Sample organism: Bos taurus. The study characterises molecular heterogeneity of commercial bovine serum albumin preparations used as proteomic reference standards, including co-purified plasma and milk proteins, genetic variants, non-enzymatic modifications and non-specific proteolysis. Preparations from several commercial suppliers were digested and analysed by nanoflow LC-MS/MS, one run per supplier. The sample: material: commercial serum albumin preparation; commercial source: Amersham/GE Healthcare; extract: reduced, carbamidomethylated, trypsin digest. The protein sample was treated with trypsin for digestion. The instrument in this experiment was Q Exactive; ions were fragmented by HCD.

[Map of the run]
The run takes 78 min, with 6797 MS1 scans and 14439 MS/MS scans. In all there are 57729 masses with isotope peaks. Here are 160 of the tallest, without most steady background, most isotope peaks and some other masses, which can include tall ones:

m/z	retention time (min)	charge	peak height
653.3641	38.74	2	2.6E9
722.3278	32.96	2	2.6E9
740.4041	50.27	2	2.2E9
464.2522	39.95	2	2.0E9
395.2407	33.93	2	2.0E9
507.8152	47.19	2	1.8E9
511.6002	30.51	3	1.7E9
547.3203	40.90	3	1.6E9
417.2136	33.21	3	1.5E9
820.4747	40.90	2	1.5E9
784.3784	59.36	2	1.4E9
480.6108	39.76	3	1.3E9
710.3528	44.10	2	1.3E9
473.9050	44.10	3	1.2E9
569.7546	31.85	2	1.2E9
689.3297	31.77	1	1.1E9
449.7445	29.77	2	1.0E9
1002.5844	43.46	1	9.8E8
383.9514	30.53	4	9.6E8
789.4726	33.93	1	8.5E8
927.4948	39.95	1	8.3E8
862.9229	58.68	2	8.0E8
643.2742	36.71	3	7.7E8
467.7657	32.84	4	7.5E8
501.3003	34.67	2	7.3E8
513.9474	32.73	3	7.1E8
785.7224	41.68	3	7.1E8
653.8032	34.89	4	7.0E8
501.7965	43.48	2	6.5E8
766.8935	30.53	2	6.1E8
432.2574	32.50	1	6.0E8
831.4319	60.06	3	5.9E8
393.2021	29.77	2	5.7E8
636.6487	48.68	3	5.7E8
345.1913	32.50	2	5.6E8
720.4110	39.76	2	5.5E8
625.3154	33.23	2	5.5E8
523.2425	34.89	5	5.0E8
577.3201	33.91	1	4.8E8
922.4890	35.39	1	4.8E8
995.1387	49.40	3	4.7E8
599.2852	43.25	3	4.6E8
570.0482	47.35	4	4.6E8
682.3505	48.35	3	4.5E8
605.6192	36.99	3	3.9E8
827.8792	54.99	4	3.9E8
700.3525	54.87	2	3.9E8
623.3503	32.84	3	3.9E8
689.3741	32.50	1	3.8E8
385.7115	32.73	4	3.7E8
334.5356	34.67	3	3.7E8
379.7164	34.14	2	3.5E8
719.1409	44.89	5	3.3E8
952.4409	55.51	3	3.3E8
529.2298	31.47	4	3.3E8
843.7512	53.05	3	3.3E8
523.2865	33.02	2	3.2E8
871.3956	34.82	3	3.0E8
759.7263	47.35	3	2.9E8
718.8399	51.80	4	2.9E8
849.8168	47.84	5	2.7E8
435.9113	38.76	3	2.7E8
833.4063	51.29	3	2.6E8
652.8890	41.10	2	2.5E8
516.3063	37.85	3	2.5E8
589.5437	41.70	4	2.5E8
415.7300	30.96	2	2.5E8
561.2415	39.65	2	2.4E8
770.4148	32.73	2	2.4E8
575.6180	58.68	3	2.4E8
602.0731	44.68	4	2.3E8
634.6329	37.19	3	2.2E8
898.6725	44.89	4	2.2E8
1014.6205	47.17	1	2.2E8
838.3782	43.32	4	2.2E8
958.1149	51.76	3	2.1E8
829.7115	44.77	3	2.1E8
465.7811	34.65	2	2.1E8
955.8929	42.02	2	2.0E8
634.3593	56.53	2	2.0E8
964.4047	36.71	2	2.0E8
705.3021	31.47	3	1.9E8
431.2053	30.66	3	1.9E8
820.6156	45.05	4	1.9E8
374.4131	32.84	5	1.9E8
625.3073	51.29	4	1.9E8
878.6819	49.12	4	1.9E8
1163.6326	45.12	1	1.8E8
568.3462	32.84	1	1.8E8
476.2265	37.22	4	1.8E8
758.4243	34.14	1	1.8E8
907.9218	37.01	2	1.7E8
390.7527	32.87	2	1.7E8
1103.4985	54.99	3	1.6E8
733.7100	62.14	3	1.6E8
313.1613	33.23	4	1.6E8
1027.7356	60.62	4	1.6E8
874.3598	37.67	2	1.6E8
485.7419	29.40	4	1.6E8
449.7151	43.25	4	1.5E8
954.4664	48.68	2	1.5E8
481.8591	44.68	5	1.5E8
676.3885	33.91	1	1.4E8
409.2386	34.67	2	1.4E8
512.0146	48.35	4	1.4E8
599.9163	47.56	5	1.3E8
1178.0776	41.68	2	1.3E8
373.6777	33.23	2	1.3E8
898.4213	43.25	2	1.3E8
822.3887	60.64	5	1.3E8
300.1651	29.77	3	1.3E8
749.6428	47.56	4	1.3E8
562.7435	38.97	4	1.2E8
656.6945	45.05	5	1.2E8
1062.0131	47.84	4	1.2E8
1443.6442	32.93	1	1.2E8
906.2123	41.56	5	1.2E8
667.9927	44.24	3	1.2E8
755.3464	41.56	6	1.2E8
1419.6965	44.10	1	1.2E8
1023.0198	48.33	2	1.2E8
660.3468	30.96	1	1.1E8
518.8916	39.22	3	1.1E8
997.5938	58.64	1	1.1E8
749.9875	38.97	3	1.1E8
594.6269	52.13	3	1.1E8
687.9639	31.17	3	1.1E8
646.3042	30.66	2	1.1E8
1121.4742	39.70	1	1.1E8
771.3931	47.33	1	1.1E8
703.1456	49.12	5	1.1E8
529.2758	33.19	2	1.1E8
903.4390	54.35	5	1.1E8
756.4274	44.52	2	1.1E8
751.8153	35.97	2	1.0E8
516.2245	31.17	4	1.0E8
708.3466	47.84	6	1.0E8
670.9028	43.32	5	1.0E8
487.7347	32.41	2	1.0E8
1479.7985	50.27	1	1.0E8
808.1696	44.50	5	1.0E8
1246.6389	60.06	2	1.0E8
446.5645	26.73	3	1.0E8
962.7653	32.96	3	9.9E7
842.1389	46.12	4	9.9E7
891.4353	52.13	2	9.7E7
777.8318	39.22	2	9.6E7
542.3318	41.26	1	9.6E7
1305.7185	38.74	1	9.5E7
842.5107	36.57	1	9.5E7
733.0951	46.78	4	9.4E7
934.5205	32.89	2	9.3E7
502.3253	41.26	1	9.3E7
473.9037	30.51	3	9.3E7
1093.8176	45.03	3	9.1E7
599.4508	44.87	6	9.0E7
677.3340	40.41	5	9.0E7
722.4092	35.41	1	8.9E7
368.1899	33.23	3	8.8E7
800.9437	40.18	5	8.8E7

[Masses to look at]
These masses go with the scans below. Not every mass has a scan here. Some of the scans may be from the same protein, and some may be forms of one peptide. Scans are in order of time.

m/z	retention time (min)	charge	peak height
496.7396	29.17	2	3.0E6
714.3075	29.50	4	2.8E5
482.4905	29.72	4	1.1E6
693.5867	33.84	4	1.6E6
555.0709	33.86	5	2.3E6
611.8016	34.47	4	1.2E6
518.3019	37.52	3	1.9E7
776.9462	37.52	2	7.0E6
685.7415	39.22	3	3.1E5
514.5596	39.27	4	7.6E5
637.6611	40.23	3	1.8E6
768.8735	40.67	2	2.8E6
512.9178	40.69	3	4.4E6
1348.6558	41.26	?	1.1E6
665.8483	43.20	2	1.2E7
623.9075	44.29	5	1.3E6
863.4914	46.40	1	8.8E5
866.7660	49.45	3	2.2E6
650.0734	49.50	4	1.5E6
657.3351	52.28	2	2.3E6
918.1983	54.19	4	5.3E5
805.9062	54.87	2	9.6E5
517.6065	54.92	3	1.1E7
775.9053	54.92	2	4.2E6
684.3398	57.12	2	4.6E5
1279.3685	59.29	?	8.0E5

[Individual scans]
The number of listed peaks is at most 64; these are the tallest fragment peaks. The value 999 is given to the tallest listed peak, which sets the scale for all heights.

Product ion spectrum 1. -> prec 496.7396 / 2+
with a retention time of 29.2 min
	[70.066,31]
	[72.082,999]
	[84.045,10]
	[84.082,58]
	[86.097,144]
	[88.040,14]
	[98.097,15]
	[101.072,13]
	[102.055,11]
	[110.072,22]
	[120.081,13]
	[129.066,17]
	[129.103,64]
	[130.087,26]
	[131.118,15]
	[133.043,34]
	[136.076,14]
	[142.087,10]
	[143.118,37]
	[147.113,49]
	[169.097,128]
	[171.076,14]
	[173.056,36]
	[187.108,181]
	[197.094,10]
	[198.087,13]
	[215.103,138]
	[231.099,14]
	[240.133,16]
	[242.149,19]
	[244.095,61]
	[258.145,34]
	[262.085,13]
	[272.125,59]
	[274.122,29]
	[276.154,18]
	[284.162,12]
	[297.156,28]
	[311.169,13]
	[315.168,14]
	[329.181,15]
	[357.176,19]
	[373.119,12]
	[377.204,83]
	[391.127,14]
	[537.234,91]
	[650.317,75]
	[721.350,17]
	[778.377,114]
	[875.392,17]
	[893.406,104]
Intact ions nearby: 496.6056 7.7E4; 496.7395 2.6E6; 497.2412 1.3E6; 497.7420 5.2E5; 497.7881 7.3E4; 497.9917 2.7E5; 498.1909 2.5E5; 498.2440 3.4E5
Fragment assignments:
y1	147.113
y2	276.154
y3	377.204
y4	537.234
y5	650.317
y6	721.350
y7	778.377
y8	893.406
b2	215.103
b3	272.125
y1-H2O	129.103
y1-NH3	130.087
y2-H2O	258.145
y8-H2O	875.392
b2-H2O	197.094
a2	187.108
GA-CO internal	101.072
GA internal	129.066
DG internal	173.056
TE internal	231.099
GAL internal	242.149
DGA internal	244.095
C(cam)T internal	262.085
LC(cam) internal	274.122
DGAL internal	357.176
C(cam)TE-H2O internal	373.119
C(cam)TE internal	391.127
V immonium	72.082
E-H2O immonium	84.045
K-NH3 immonium	84.082
L/I immonium	86.097
D immonium	88.040
E immonium	102.055
C(cam) immonium	133.043
Call: VDGALC(cam)TEK, 99%
From: Hemopexin (HPX, Q3SZV7)

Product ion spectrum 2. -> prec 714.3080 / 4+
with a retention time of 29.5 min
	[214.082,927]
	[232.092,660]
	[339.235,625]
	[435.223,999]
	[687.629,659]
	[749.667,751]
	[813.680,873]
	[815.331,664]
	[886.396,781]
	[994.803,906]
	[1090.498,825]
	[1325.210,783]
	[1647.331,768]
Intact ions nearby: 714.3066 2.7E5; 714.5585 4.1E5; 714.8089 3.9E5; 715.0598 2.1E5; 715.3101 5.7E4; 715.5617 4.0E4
Fragment assignments:
y5	435.223
y9	886.396
y11	1090.498
b3	232.092
b3-H2O	214.082
Call: SGSGQSSGFGQHGSGSGQSSGFGQHESGSGK, 60%; or other, 40%
From: Filaggrin-2 (FLG2, Q5D862, Homo sapiens), a common contaminant, if the peptide is right

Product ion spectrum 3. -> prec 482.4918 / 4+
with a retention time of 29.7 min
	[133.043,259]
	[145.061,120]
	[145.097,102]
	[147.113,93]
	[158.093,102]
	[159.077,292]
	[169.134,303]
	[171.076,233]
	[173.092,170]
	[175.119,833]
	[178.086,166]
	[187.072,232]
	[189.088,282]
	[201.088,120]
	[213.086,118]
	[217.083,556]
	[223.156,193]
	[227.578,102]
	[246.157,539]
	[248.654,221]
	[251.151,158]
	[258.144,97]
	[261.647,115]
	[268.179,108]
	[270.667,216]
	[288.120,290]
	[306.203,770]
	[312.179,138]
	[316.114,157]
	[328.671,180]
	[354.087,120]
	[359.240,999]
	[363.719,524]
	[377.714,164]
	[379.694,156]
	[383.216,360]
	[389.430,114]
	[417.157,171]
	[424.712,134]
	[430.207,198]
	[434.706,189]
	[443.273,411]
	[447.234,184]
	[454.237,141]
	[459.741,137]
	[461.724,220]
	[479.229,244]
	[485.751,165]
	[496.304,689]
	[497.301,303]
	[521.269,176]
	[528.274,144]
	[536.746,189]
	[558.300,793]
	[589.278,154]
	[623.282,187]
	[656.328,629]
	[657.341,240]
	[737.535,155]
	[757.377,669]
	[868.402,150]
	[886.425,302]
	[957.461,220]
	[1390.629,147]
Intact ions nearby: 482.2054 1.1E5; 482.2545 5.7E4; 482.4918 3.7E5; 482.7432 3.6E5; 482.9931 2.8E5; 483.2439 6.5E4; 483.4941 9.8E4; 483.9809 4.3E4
Fragment assignments:
y1	175.119
y2	246.157
y3	359.240
y4	496.304
y4++	248.654
y5	656.328
y5++	328.671
y6	757.377
y7	886.425
y8	957.461
y8++	479.229
y9++	536.746
b4	430.207
b5	558.300
b7++	377.714
b9++	485.751
b10++	521.269
y1-NH3	158.093
y7-H2O	868.402
y7-H2O++	434.706
a2	145.061
GT internal	159.077
AE-CO internal	173.092
DA internal	187.072
TD-CO internal	189.088
AE internal	201.088
TD internal	217.083
HL-CO internal	223.156
HL internal	251.151
TDA internal	288.120
DAE internal	316.114
GTRK internal	443.273
C(cam) immonium	133.043
Call: DGTRKPVTDAETC(cam)HLAR, 75%; or other, 25%

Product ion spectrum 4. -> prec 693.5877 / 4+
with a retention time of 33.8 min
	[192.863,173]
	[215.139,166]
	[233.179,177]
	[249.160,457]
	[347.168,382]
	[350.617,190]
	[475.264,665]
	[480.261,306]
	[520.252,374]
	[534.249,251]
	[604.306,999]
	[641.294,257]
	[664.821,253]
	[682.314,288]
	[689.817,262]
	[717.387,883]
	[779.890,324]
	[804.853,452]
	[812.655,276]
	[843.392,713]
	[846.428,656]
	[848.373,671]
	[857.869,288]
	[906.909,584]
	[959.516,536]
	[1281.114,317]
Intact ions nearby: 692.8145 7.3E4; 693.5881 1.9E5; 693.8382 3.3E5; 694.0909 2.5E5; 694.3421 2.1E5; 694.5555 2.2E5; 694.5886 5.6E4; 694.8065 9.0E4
Fragment assignments:
y3	347.168
y4	475.264
y5	604.306
y6	717.387
y7	846.428
y8	959.516
y8++	480.261
b8	843.392
b10++	534.249
b18++	906.909
y15-NH3++	779.890
b16-H2O++	804.853
b17-H2O++	848.373
Call: DKRAEAGDSHEQASGSSVLELEKGDR, 90%
From: Protein HP-25 homolog 1 (Q2KIX7)

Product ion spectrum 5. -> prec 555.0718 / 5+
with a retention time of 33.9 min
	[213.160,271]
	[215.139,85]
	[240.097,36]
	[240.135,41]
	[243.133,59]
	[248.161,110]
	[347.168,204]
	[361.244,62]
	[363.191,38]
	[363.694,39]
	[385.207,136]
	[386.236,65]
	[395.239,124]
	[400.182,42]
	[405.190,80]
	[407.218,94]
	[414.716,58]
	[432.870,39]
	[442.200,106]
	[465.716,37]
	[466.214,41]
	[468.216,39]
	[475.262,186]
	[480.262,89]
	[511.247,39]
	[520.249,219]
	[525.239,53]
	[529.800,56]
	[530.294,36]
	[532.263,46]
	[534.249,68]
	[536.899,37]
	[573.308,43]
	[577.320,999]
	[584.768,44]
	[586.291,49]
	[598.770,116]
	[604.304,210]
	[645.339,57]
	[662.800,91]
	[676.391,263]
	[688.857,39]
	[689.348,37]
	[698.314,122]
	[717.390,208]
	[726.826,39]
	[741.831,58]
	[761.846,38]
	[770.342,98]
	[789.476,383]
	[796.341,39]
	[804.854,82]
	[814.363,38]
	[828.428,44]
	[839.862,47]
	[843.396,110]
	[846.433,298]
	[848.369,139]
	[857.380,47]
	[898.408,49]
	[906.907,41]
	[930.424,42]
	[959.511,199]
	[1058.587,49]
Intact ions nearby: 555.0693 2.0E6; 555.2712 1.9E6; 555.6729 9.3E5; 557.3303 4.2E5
Same neutral mass as scan 4, at another charge and at about the same time. The peaks in common include scan 4's b18++, y3, y4, y5, y6, y7, y8 and y8++.
Fragment assignments:
y3	347.168
y4	475.262
y5	604.304
y6	717.390
y7	846.433
y8	959.511
y8++	480.262
y9	1058.587
y9++	529.800
y10++	573.308
y12++	645.339
y13++	688.857
b8	843.396
b9	930.424
b9++	465.716
b10++	534.249
b11++	598.770
b12++	662.800
b12+++	442.200
b13++	698.314
b14++	741.831
b15++	770.342
b17++	857.380
b18++	906.907
y5-H2O	586.291
y7-H2O	828.428
y7-H2O++	414.716
b10-H2O++	525.239
b16-H2O++	804.854
b17-H2O++	848.369
b18-NH3++	898.408
VL internal	213.160
LE-CO internal	215.139
LE internal	243.133
b9++ iso1	466.214
Call: DKRAEAGDSHEQASGSSVLELEKGDR, 99%
From: Protein HP-25 homolog 1 (Q2KIX7)

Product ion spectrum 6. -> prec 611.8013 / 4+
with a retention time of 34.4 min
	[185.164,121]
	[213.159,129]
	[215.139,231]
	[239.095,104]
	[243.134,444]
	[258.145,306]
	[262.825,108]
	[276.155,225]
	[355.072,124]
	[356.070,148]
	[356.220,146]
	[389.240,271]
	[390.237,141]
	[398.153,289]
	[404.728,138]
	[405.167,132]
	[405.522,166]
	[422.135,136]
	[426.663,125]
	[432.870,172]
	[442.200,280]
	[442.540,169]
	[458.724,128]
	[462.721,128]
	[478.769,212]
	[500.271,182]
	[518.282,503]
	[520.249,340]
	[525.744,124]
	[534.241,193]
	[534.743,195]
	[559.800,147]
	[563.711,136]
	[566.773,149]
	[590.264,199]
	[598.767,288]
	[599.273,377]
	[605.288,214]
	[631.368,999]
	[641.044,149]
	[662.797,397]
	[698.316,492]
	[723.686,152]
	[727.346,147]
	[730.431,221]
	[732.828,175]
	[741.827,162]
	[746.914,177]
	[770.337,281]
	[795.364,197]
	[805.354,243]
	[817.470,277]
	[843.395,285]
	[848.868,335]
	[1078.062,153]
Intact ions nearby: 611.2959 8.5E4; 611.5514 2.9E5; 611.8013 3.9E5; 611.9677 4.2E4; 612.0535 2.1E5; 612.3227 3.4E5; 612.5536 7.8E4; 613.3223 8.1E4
Fragment assignments:
y2	276.155
y3	389.240
y4	518.282
y5	631.368
y6	730.431
y7	817.470
b8	843.395
b10++	534.241
b11++	598.767
b12++	662.797
b12+++	442.200
b13++	698.316
b14++	741.827
b15++	770.337
y2-H2O	258.145
y4-H2O	500.271
b14-H2O++	732.828
b16-NH3++	805.354
b17-NH3++	848.868
VL-CO internal	185.164
VL internal	213.159
LE-CO internal	215.139
LE internal	243.134
LEL internal	356.220
b10++ iso1	534.743
b11++ iso1	599.273
Call: DKRAEAGDSHEQASGSSVLELEK as its M+1 isotope, 99%
From: Protein HP-25 homolog 1 (Q2KIX7)

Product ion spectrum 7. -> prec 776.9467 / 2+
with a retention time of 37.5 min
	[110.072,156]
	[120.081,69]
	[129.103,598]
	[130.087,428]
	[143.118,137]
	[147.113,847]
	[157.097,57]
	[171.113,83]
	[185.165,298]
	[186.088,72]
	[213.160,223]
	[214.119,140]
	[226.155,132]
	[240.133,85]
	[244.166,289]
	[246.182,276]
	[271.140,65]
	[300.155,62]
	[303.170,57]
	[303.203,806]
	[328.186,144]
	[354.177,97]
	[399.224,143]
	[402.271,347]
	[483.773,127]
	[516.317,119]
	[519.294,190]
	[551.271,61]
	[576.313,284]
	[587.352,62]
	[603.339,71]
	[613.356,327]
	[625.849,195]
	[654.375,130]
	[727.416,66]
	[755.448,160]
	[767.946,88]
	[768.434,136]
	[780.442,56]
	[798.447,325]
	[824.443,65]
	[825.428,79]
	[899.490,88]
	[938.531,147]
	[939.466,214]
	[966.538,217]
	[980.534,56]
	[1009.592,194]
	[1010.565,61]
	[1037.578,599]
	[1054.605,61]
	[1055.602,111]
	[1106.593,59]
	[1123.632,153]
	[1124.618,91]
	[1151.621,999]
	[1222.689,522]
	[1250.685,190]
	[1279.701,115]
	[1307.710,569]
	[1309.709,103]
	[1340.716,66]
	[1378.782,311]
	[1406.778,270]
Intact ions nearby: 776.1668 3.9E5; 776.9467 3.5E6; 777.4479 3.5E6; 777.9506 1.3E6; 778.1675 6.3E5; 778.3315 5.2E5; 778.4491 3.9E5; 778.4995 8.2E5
Fragment assignments:
y1	147.113
y2	246.182
y3	303.203
y4	402.271
y5	516.317
y6	587.352
y8	755.448
y10	899.490
y11	1055.602
y13++	613.356
y15++	727.416
b2	213.160
b3	328.186
b4	399.224
b8	798.447
b10	966.538
b10++	483.773
b11	1037.578
b11++	519.294
b12	1151.621
b12++	576.313
b13	1250.685
b13++	625.849
b14	1307.710
b15	1406.778
y1-H2O	129.103
y1-NH3	130.087
b8-H2O	780.442
a2	185.165
a12	1123.632
a13	1222.689
a15	1378.782
prec-H2O++	767.946
prec-NH3++	768.434
AV-CO internal	143.118
VG internal	157.097
AV internal	171.113
AN internal	186.088
NV internal	214.119
PAA internal	240.133
NVG internal	271.140
LDA internal	300.155
PAAN internal	354.177
Call: VLDAVRGSPAANVGVK, 99%
From: Transthyretin (TTR, O46375)

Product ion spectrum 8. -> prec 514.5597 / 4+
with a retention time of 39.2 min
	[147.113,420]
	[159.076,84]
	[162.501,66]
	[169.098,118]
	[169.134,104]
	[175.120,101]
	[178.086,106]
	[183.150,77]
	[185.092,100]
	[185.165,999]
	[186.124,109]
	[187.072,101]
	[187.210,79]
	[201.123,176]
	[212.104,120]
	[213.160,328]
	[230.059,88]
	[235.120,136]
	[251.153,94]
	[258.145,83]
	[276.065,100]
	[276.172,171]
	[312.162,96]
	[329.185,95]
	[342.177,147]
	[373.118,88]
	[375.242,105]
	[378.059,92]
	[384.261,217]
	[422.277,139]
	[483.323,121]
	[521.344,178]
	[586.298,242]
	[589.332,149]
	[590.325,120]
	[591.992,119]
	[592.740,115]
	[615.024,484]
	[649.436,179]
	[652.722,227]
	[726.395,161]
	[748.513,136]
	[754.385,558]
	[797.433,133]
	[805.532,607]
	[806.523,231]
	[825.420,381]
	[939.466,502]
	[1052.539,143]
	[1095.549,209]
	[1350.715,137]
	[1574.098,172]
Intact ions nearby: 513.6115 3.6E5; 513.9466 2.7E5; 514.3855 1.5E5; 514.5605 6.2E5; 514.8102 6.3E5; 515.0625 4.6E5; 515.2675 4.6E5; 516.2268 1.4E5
Against scan 7, this peptide measures about 502.33 Da heavier. The peaks in common include scan 7's b2 and y1. Shifted by that mass: that scan's y2 to 748.513 (y6 here), y3 to 805.532 (y7 here).
Fragment assignments:
y1	147.113
y3	422.277
y4	521.344
y5	649.436
y6	748.513
y7	805.532
y18+++	615.024
y19+++	652.722
b2	213.160
a2	185.165
ANVG internal	342.177
KVF internal	375.242
VGVK internal	384.261
Call: VLDAVRGSPAANVGVKVFKK, 90%
From: Transthyretin (TTR, O46375)

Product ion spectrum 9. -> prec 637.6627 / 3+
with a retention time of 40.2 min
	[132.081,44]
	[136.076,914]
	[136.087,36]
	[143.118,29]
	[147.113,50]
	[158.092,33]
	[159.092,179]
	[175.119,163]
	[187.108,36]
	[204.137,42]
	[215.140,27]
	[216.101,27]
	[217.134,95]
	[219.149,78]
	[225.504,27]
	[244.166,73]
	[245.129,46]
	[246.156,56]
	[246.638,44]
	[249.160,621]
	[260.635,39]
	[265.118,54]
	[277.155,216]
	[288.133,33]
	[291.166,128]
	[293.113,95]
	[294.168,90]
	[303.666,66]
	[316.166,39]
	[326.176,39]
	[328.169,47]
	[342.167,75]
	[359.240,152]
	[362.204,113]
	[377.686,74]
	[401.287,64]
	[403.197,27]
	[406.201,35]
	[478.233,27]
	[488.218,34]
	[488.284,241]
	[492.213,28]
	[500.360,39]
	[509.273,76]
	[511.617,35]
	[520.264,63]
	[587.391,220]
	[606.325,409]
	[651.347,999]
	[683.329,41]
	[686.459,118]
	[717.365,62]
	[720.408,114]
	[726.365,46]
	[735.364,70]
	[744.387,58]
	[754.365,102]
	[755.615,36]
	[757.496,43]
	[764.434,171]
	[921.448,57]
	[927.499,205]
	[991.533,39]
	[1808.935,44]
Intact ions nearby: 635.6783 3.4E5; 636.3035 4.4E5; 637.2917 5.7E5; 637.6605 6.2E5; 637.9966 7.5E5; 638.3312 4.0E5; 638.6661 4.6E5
Fragment assignments:
y1	147.113
y2	204.137
y3	291.166
y4	362.204
y5	509.273
y6	606.325
y6++	303.666
y7	735.364
y8	921.448
y2-NH3	187.108
y7-H2O	717.365
a2	219.149
W immonium	159.092
Call: VFKKAADETWEPFASGK, 99%
From: Transthyretin (TTR, O46375)

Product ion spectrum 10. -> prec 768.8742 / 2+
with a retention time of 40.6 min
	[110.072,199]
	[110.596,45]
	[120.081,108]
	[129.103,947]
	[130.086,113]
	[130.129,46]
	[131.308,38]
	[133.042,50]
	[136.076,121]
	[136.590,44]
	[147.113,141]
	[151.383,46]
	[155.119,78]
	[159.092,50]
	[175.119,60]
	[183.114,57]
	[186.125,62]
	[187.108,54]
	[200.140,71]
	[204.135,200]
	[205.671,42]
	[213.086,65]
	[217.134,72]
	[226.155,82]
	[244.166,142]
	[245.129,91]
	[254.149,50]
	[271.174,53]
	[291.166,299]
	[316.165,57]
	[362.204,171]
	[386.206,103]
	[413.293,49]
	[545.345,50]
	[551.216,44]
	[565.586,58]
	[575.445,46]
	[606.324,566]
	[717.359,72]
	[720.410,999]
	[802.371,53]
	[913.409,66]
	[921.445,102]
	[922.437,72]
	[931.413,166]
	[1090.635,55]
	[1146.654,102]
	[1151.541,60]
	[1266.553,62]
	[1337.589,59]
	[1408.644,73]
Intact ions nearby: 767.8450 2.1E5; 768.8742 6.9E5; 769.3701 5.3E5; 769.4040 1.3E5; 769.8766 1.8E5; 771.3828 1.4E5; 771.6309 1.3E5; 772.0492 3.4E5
Relative to scan 9, the neutral mass is about 374.23 Da lighter. Shared peaks include scan 9's y1, y2, y3, y4, y6 and y8.
Fragment assignments:
y1	147.113
y2	204.135
y3	291.166
y4	362.204
y6	606.324
y8	921.445
y10	1151.541
y11	1266.553
y12	1337.589
y13	1408.644
b2	200.140
b3	271.174
b4	386.206
b7	802.371
b8	931.413
y1-H2O	129.103
y1-NH3	130.086
y2-H2O	186.125
y2-NH3	187.108
y7-H2O	717.359
b2-NH3	183.114
b3-NH3	254.149
b8-H2O	913.409
PF-CO internal	217.134
PF internal	245.129
PFA internal	316.165
F immonium	120.081
W immonium	159.092
Call: KAADETWEPFASGK, 99%
From: Transthyretin (TTR, O46375)

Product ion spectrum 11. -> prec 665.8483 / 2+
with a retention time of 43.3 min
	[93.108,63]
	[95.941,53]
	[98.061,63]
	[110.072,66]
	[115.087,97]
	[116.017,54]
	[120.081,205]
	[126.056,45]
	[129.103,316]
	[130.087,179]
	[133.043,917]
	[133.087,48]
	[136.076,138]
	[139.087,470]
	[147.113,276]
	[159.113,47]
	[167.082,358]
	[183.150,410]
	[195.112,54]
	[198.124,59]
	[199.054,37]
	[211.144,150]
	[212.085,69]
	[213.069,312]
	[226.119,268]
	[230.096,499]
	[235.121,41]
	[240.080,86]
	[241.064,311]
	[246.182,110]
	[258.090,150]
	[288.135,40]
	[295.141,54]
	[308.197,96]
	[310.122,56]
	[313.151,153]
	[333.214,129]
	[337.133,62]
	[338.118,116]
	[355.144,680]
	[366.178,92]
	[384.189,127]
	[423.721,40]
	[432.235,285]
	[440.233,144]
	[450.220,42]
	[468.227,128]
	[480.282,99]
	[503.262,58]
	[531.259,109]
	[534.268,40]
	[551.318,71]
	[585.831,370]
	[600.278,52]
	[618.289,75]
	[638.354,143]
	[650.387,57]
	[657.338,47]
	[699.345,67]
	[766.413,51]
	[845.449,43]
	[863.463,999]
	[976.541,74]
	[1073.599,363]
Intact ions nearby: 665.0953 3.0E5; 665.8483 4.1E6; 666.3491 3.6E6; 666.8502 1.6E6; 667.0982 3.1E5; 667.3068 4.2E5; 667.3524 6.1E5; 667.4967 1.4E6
Fragment assignments:
y1	147.113
y2	246.182
y3	333.214
y4	480.282
y5	551.318
y6	638.354
y7	766.413
y8	863.463
y8++	432.235
y9	976.541
y10	1073.599
y11++	585.831
b2	258.090
b3	355.144
b4	468.227
y1-H2O	129.103
y1-NH3	130.087
y8-H2O	845.449
y8-NH3++	423.721
b2-H2O	240.080
b3-H2O	337.133
b4-H2O	450.220
a1	133.043
a2	230.096
a4	440.233
prec-NH3++	657.338
PL-CO internal	183.150
PP internal	195.112
PQ-CO internal	198.124
PL internal	211.144
PQ internal	226.119
PQS-H2O internal	295.141
PPL internal	308.197
PQS internal	313.151
PQSA internal	384.189
PQSAF internal	531.259
PQSAFS internal	618.289
F immonium	120.081
Call: C(cam)PPLPQSAFSVK, 99%
From: Protein HP-25 homolog 1 (Q2KIX7)

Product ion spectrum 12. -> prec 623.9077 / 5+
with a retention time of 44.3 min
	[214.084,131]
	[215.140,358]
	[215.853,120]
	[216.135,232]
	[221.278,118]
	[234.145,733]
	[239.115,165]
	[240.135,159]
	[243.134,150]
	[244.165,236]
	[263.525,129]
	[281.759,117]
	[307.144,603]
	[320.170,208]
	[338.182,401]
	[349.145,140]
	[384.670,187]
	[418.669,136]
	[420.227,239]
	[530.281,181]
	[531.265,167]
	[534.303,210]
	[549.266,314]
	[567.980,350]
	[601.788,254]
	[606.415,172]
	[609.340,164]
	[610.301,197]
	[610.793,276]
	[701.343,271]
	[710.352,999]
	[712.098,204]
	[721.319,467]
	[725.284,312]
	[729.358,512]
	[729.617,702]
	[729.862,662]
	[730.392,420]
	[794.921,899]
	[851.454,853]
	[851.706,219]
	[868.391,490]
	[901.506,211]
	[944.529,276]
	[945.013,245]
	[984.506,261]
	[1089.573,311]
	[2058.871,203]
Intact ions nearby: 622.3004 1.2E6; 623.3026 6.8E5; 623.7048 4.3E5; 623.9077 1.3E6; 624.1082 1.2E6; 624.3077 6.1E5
Fragment assignments:
y2	234.145
y9	1089.573
y10++	609.340
y12++	730.392
y13++	794.921
y13+++	530.281
y14++	851.454
y14+++	567.980
y16++	944.529
y2-H2O	216.135
Call: AEAGDSHEQASGSSVLELEKGDRVWLESK as its M+1 isotope, 85%; or other, 15%
From: Protein HP-25 homolog 1 (Q2KIX7)

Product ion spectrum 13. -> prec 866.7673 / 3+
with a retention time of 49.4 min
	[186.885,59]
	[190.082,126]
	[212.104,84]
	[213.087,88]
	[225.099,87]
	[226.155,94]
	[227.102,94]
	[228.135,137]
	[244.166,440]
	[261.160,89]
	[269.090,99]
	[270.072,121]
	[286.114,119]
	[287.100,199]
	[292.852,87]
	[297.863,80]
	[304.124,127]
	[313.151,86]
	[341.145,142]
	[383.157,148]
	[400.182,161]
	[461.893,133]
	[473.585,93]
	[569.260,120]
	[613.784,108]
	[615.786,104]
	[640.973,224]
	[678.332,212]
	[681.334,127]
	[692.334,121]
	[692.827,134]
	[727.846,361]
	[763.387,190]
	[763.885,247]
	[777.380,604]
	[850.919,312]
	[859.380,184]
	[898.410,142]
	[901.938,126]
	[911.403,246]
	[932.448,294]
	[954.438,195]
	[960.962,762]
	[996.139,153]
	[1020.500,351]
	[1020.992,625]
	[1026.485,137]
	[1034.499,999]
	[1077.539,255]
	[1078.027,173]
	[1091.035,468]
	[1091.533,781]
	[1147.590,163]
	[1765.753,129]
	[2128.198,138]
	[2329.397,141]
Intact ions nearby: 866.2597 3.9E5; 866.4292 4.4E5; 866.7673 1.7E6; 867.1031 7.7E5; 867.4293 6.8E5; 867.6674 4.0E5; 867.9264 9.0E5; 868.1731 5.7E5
Fragment assignments:
y2	190.082
y3	304.124
b7	859.380
b12++	692.334
b13++	727.846
b14++	777.380
b15++	850.919
b16++	932.448
b17++	960.962
b18++	1034.499
b19++	1091.035
b20++	1147.590
y3-H2O	286.114
y3-NH3	287.100
y4-NH3	400.182
b5-H2O++	313.151
b9-H2O	1026.485
LN internal	228.135
FL internal	261.160
b19++ iso1	1091.533
Call: LDREESEKGTTHAVFYGFLLNGN as its M+1 isotope, 95%
From: Protein HP-25 homolog 1 (Q2KIX7)

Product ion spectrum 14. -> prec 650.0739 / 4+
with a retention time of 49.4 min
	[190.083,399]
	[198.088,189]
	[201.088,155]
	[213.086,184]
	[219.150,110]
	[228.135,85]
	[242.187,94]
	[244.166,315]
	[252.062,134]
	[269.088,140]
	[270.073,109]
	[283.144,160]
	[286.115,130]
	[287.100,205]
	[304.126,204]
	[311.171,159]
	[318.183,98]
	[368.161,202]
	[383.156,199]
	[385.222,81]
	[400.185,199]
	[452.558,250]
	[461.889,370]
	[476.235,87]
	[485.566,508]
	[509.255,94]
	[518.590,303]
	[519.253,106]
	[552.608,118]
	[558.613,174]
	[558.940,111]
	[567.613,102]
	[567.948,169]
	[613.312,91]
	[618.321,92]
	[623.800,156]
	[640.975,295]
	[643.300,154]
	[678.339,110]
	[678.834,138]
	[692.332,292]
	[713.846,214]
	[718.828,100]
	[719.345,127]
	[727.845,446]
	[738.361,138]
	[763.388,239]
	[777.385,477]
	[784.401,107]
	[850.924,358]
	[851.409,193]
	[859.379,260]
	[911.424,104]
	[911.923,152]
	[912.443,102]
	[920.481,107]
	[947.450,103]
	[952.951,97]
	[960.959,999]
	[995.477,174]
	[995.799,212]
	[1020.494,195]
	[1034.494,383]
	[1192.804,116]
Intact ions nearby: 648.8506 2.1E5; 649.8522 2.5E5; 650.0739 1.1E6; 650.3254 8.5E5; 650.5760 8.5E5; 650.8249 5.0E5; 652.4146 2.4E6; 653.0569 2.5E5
Fragment assignments:
y2	190.083
y3	304.126
y20+++	738.361
b3	385.222
b5	643.300
b7	859.379
b11++	623.800
b12++	692.332
b12+++	461.889
b13++	727.845
b13+++	485.566
b14++	777.385
b14+++	518.590
b15++	850.924
b15+++	567.613
b17++	960.959
b17+++	640.975
b18++	1034.494
y3-H2O	286.115
y3-NH3	287.100
y4-NH3	400.185
b13-NH3++	719.345
LN internal	228.135
AVF internal	318.183
FYG internal	368.161
b15+++ iso1	567.948
Call: LDREESEKGTTHAVFYGFLLNGN, 99%
From: Protein HP-25 homolog 1 (Q2KIX7)

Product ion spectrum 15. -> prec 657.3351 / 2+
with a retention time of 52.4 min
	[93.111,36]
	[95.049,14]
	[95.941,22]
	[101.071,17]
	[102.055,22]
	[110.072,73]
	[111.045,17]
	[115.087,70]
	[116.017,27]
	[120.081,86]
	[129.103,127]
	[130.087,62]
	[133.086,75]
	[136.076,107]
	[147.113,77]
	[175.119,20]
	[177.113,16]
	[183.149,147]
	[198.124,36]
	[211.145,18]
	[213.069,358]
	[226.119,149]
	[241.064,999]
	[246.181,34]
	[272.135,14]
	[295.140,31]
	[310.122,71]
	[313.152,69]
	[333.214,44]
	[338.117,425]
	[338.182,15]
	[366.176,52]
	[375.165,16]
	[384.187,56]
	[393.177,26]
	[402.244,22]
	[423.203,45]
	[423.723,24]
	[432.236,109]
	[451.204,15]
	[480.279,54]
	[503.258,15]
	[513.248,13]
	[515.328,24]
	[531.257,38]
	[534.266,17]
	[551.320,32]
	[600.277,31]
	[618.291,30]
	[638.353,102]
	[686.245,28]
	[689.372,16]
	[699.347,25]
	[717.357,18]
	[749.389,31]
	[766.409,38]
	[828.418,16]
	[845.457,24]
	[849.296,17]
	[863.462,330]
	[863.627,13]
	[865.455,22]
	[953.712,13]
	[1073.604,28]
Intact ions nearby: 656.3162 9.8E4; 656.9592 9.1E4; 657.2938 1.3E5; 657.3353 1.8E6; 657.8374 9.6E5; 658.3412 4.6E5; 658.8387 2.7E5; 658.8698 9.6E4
Compared with scan 11, the neutral mass is about 17.03 Da lighter. Shared peaks include scan 11's y3, y4, y5, y6, y7, y8, y8++ and y10. Moved by the same mass: scan 11's b2 to 241.064, b3 to 338.117, b4 to 451.204.
Fragment assignments:
y1	147.113
y2	246.181
y3	333.214
y4	480.279
y5	551.320
y6	638.353
y7	766.409
y8	863.462
y8++	432.236
y10	1073.604
b2	241.064
b3	338.117
b4	451.204
y1-H2O	129.103
y1-NH3	130.087
y7-NH3	749.389
y8-H2O	845.457
y8-NH3++	423.723
a1	116.017
a2	213.069
a3	310.122
a4	423.203
PL-CO internal	183.149
PQ-CO internal	198.124
PL internal	211.145
PQ internal	226.119
PQS-H2O internal	295.140
PQS internal	313.152
PQSA internal	384.187
SAFS internal	393.177
PQSAF internal	531.257
PQSAFS internal	618.291
Q immonium	101.071
F immonium	120.081
Call: C(pyrocam)PPLPQSAFSVK, 75%; or other, 25%
From: Protein HP-25 homolog 1 (Q2KIX7), if the peptide is right

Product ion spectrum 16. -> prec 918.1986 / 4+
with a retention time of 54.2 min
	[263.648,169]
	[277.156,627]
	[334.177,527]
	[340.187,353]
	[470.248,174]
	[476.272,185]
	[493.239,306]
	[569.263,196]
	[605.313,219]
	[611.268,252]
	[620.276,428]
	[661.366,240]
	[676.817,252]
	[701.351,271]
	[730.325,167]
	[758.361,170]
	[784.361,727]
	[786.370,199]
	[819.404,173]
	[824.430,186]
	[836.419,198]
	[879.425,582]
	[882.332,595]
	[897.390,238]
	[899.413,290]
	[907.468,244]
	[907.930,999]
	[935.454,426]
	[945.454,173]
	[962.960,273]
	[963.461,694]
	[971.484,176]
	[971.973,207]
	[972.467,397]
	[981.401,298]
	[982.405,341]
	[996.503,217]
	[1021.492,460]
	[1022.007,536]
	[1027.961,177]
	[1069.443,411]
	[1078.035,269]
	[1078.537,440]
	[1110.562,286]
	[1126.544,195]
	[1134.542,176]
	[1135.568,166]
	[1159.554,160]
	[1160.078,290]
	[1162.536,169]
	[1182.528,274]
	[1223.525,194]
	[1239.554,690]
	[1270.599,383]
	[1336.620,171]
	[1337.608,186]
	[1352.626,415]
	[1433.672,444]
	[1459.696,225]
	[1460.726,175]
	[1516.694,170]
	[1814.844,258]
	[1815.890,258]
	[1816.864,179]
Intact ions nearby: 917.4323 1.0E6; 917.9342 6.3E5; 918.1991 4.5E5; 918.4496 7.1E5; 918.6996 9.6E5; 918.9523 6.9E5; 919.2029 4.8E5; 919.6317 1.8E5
Fragment assignments:
y4	476.272
y5	605.313
y7	819.404
y9	1110.562
y10	1270.599
y11	1433.672
y14++	879.425
y15	1814.844
y15++	907.930
y16++	971.973
y17++	1021.492
y18++	1078.035
y19++	1159.554
b9	897.390
b11	1069.443
b12	1182.528
b13	1239.554
b13++	620.276
b14	1352.626
b14++	676.817
b15++	758.361
y15-NH3++	899.413
y16-H2O++	962.960
y16-NH3++	963.461
b13-H2O++	611.268
b20-H2O++	996.503
LY internal	277.156
GLY internal	334.177
y16++ iso1	972.467
y18++ iso1	1078.537
Call: SLGPHSC(cam)SAN(deam)GLGLYLVQGPNLYC(cam)YKDVEELSK, 90%
From: Hemopexin (HPX, Q3SZV7)

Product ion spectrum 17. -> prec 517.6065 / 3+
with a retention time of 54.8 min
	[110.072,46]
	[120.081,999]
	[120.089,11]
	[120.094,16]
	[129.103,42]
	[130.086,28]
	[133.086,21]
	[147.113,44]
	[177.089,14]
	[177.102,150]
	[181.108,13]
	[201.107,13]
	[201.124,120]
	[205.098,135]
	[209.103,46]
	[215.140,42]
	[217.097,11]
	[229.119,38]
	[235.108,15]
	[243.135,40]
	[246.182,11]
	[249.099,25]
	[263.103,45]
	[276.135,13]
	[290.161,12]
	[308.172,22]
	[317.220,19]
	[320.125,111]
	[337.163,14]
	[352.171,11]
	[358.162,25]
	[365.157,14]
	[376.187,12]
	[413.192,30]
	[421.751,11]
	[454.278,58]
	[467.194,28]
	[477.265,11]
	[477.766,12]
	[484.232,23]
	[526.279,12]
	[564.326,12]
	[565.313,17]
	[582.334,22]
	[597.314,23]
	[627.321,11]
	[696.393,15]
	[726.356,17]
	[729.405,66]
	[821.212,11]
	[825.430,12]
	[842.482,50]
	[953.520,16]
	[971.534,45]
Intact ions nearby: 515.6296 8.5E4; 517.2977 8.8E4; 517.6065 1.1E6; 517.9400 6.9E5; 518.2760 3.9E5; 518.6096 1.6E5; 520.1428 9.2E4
Fragment assignments:
y1	147.113
y2	246.182
y3	317.220
y4	454.278
y5	582.334
y6	729.405
y7++	421.751
y8	971.534
b2	205.098
b3	352.171
b4	467.194
y1-H2O	129.103
y1-NH3	130.086
y5-NH3	565.313
y8-H2O	953.520
y8-H2O++	477.265
a2	177.102
HA-CO internal	181.108
DI-CO internal	201.124
HA internal	209.103
IE-CO internal	215.140
DI internal	229.119
FD-CO internal	235.108
IE internal	243.135
FD internal	263.103
FQ internal	276.135
HAV internal	308.172
GFD internal	320.125
QHA internal	337.163
DIE internal	358.162
FDI internal	376.187
FQH internal	413.192
FQHA internal	484.232
LFQH internal	526.279
H immonium	110.072
F immonium	120.081
y8-H2O++ iso1	477.766
Call: FGFDIELFQHAVK, 99%
From: Protein HP-25 homolog 2 (Q2KIU3)

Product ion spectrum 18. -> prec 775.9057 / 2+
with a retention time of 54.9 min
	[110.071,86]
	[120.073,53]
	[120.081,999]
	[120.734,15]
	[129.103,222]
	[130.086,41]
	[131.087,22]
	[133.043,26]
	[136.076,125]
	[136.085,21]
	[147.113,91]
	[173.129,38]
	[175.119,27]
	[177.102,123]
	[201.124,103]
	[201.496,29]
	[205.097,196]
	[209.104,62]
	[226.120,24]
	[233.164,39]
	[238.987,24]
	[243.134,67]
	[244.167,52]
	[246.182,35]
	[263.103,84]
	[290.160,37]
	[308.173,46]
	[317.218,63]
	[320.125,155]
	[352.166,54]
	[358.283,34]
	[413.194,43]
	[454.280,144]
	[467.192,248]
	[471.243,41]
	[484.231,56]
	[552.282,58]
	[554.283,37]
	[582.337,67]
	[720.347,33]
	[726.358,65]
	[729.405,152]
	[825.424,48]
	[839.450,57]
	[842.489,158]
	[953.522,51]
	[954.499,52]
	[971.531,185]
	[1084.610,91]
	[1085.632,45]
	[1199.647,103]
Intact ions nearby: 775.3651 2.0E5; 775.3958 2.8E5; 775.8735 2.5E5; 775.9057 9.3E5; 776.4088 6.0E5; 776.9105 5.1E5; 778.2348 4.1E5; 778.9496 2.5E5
The same neutral mass as scan 17, in a different charge state and at about the same time. Recurring here: that scan's b4, y1, y2, y3, y4, y5, y6 and y8.
Fragment assignments:
y1	147.113
y2	246.182
y3	317.218
y4	454.280
y5	582.337
y6	729.405
y7	842.489
y8	971.531
y9	1084.610
y10	1199.647
b2	205.097
b3	352.166
b4	467.192
y1-H2O	129.103
y1-NH3	130.086
y8-H2O	953.522
y8-NH3	954.499
a2	177.102
HA internal	209.104
IE internal	243.134
FD internal	263.103
HAV internal	308.173
GFD internal	320.125
FQH internal	413.194
DIEL internal	471.243
FQHA internal	484.231
H immonium	110.071
F immonium	120.081
Call: FGFDIELFQHAVK, 99%
From: Protein HP-25 homolog 2 (Q2KIU3)

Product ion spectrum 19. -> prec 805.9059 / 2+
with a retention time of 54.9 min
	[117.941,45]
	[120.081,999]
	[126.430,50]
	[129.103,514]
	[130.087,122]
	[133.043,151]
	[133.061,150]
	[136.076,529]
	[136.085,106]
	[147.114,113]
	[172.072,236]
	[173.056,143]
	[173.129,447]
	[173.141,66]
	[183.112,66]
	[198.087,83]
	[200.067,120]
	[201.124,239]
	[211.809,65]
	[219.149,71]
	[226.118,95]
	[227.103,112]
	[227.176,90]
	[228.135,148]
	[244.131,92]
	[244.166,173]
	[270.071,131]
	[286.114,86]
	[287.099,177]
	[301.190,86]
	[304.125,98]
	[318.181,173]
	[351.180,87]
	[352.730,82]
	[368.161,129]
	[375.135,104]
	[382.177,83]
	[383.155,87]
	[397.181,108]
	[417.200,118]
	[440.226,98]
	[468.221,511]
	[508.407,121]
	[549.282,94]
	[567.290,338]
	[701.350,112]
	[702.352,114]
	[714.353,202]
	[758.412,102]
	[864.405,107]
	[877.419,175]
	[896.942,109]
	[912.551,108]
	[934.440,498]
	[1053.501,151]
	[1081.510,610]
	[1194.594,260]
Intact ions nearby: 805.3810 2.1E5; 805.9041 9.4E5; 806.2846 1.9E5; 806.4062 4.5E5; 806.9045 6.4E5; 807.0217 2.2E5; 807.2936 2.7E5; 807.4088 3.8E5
Fragment assignments:
y1	133.061
y3	304.125
b4	397.181
b5	468.221
b6	567.290
b7	714.353
b8	877.419
b9	934.440
b10	1081.510
b11	1194.594
y2-H2O	172.072
y2-NH3	173.056
y3-H2O	286.114
y3-NH3	287.099
b6-H2O	549.282
b13-H2O++	702.352
a5	440.226
LL internal	227.176
LN internal	228.135
AVF internal	318.181
FYG internal	368.161
F immonium	120.081
Y immonium	136.076
Call: GTTHAVFYGFLLNGN, 99%
From: Protein HP-25 homolog 1 (Q2KIX7)

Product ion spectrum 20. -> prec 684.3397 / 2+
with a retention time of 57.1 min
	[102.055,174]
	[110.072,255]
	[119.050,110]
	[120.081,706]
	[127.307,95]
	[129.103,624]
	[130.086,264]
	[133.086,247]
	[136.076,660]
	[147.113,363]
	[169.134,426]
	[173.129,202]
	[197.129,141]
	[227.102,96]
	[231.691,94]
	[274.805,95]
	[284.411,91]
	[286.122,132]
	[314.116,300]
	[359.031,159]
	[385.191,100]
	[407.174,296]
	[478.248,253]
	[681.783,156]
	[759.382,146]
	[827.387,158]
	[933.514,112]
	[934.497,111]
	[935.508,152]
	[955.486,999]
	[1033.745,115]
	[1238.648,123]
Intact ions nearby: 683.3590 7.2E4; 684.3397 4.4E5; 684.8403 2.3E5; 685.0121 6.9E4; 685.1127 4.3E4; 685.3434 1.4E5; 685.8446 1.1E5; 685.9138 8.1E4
Fragment assignments: nothing assigned
Call: not identified

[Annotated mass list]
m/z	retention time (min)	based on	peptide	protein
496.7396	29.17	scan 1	VDGALC(cam)TEK	HPX
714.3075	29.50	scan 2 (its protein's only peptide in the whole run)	SGSGQSSGFGQHGSGSGQSSGFGQHESGSGK (uncertain)	FLG2 of Homo sapiens, a contaminant, if the peptide is right (rests on one peptide)
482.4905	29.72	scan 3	DGTRKPVTDAETC(cam)HLAR (uncertain)	-
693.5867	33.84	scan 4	DKRAEAGDSHEQASGSSVLELEKGDR	Protein HP-25 homolog 1 (Q2KIX7)
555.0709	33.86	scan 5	DKRAEAGDSHEQASGSSVLELEKGDR	Protein HP-25 homolog 1 (Q2KIX7)
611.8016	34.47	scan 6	DKRAEAGDSHEQASGSSVLELEK as its M+1 isotope	Protein HP-25 homolog 1 (Q2KIX7)
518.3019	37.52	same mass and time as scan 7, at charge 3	VLDAVRGSPAANVGVK	TTR
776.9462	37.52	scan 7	VLDAVRGSPAANVGVK	TTR
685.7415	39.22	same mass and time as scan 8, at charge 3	VLDAVRGSPAANVGVKVFKK	TTR
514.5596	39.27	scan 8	VLDAVRGSPAANVGVKVFKK	TTR
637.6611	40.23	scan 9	VFKKAADETWEPFASGK	TTR
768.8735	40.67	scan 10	KAADETWEPFASGK	TTR
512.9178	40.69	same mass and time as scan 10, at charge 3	KAADETWEPFASGK	TTR
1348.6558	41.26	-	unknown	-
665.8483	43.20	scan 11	C(cam)PPLPQSAFSVK	Protein HP-25 homolog 1 (Q2KIX7)
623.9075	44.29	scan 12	AEAGDSHEQASGSSVLELEKGDRVWLESK as its M+1 isotope	Protein HP-25 homolog 1 (Q2KIX7)
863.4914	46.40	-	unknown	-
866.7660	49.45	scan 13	LDREESEKGTTHAVFYGFLLNGN as its M+1 isotope	Protein HP-25 homolog 1 (Q2KIX7)
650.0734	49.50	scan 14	LDREESEKGTTHAVFYGFLLNGN	Protein HP-25 homolog 1 (Q2KIX7)
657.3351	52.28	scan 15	C(pyrocam)PPLPQSAFSVK (uncertain)	Protein HP-25 homolog 1 (Q2KIX7), if the peptide is right
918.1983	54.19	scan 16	SLGPHSC(cam)SAN(deam)GLGLYLVQGPNLYC(cam)YKDVEELSK	HPX
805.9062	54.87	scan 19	GTTHAVFYGFLLNGN	Protein HP-25 homolog 1 (Q2KIX7)
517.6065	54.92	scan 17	FGFDIELFQHAVK	Protein HP-25 homolog 2 (Q2KIU3)
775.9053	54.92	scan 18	FGFDIELFQHAVK	Protein HP-25 homolog 2 (Q2KIU3)
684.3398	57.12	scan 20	unknown	-
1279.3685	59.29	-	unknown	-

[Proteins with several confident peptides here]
- Scans 1 and 16: 2 peptides of Hemopexin (HPX, Q3SZV7). These scans cover residues 396-437 of its 459 residues.
- Scans 4, 5, 6, 11, 12, 13, 14 and 19: 6 peptides of Protein HP-25 homolog 1 (Q2KIX7). These scans cover residues 81-92 and 158-212 of its 212 residues. Scan 15 may belong here too.
- Scans 7, 8, 9 and 10: 4 peptides of Transthyretin (TTR, O46375). These scans cover residues 36-68 of its 147 residues.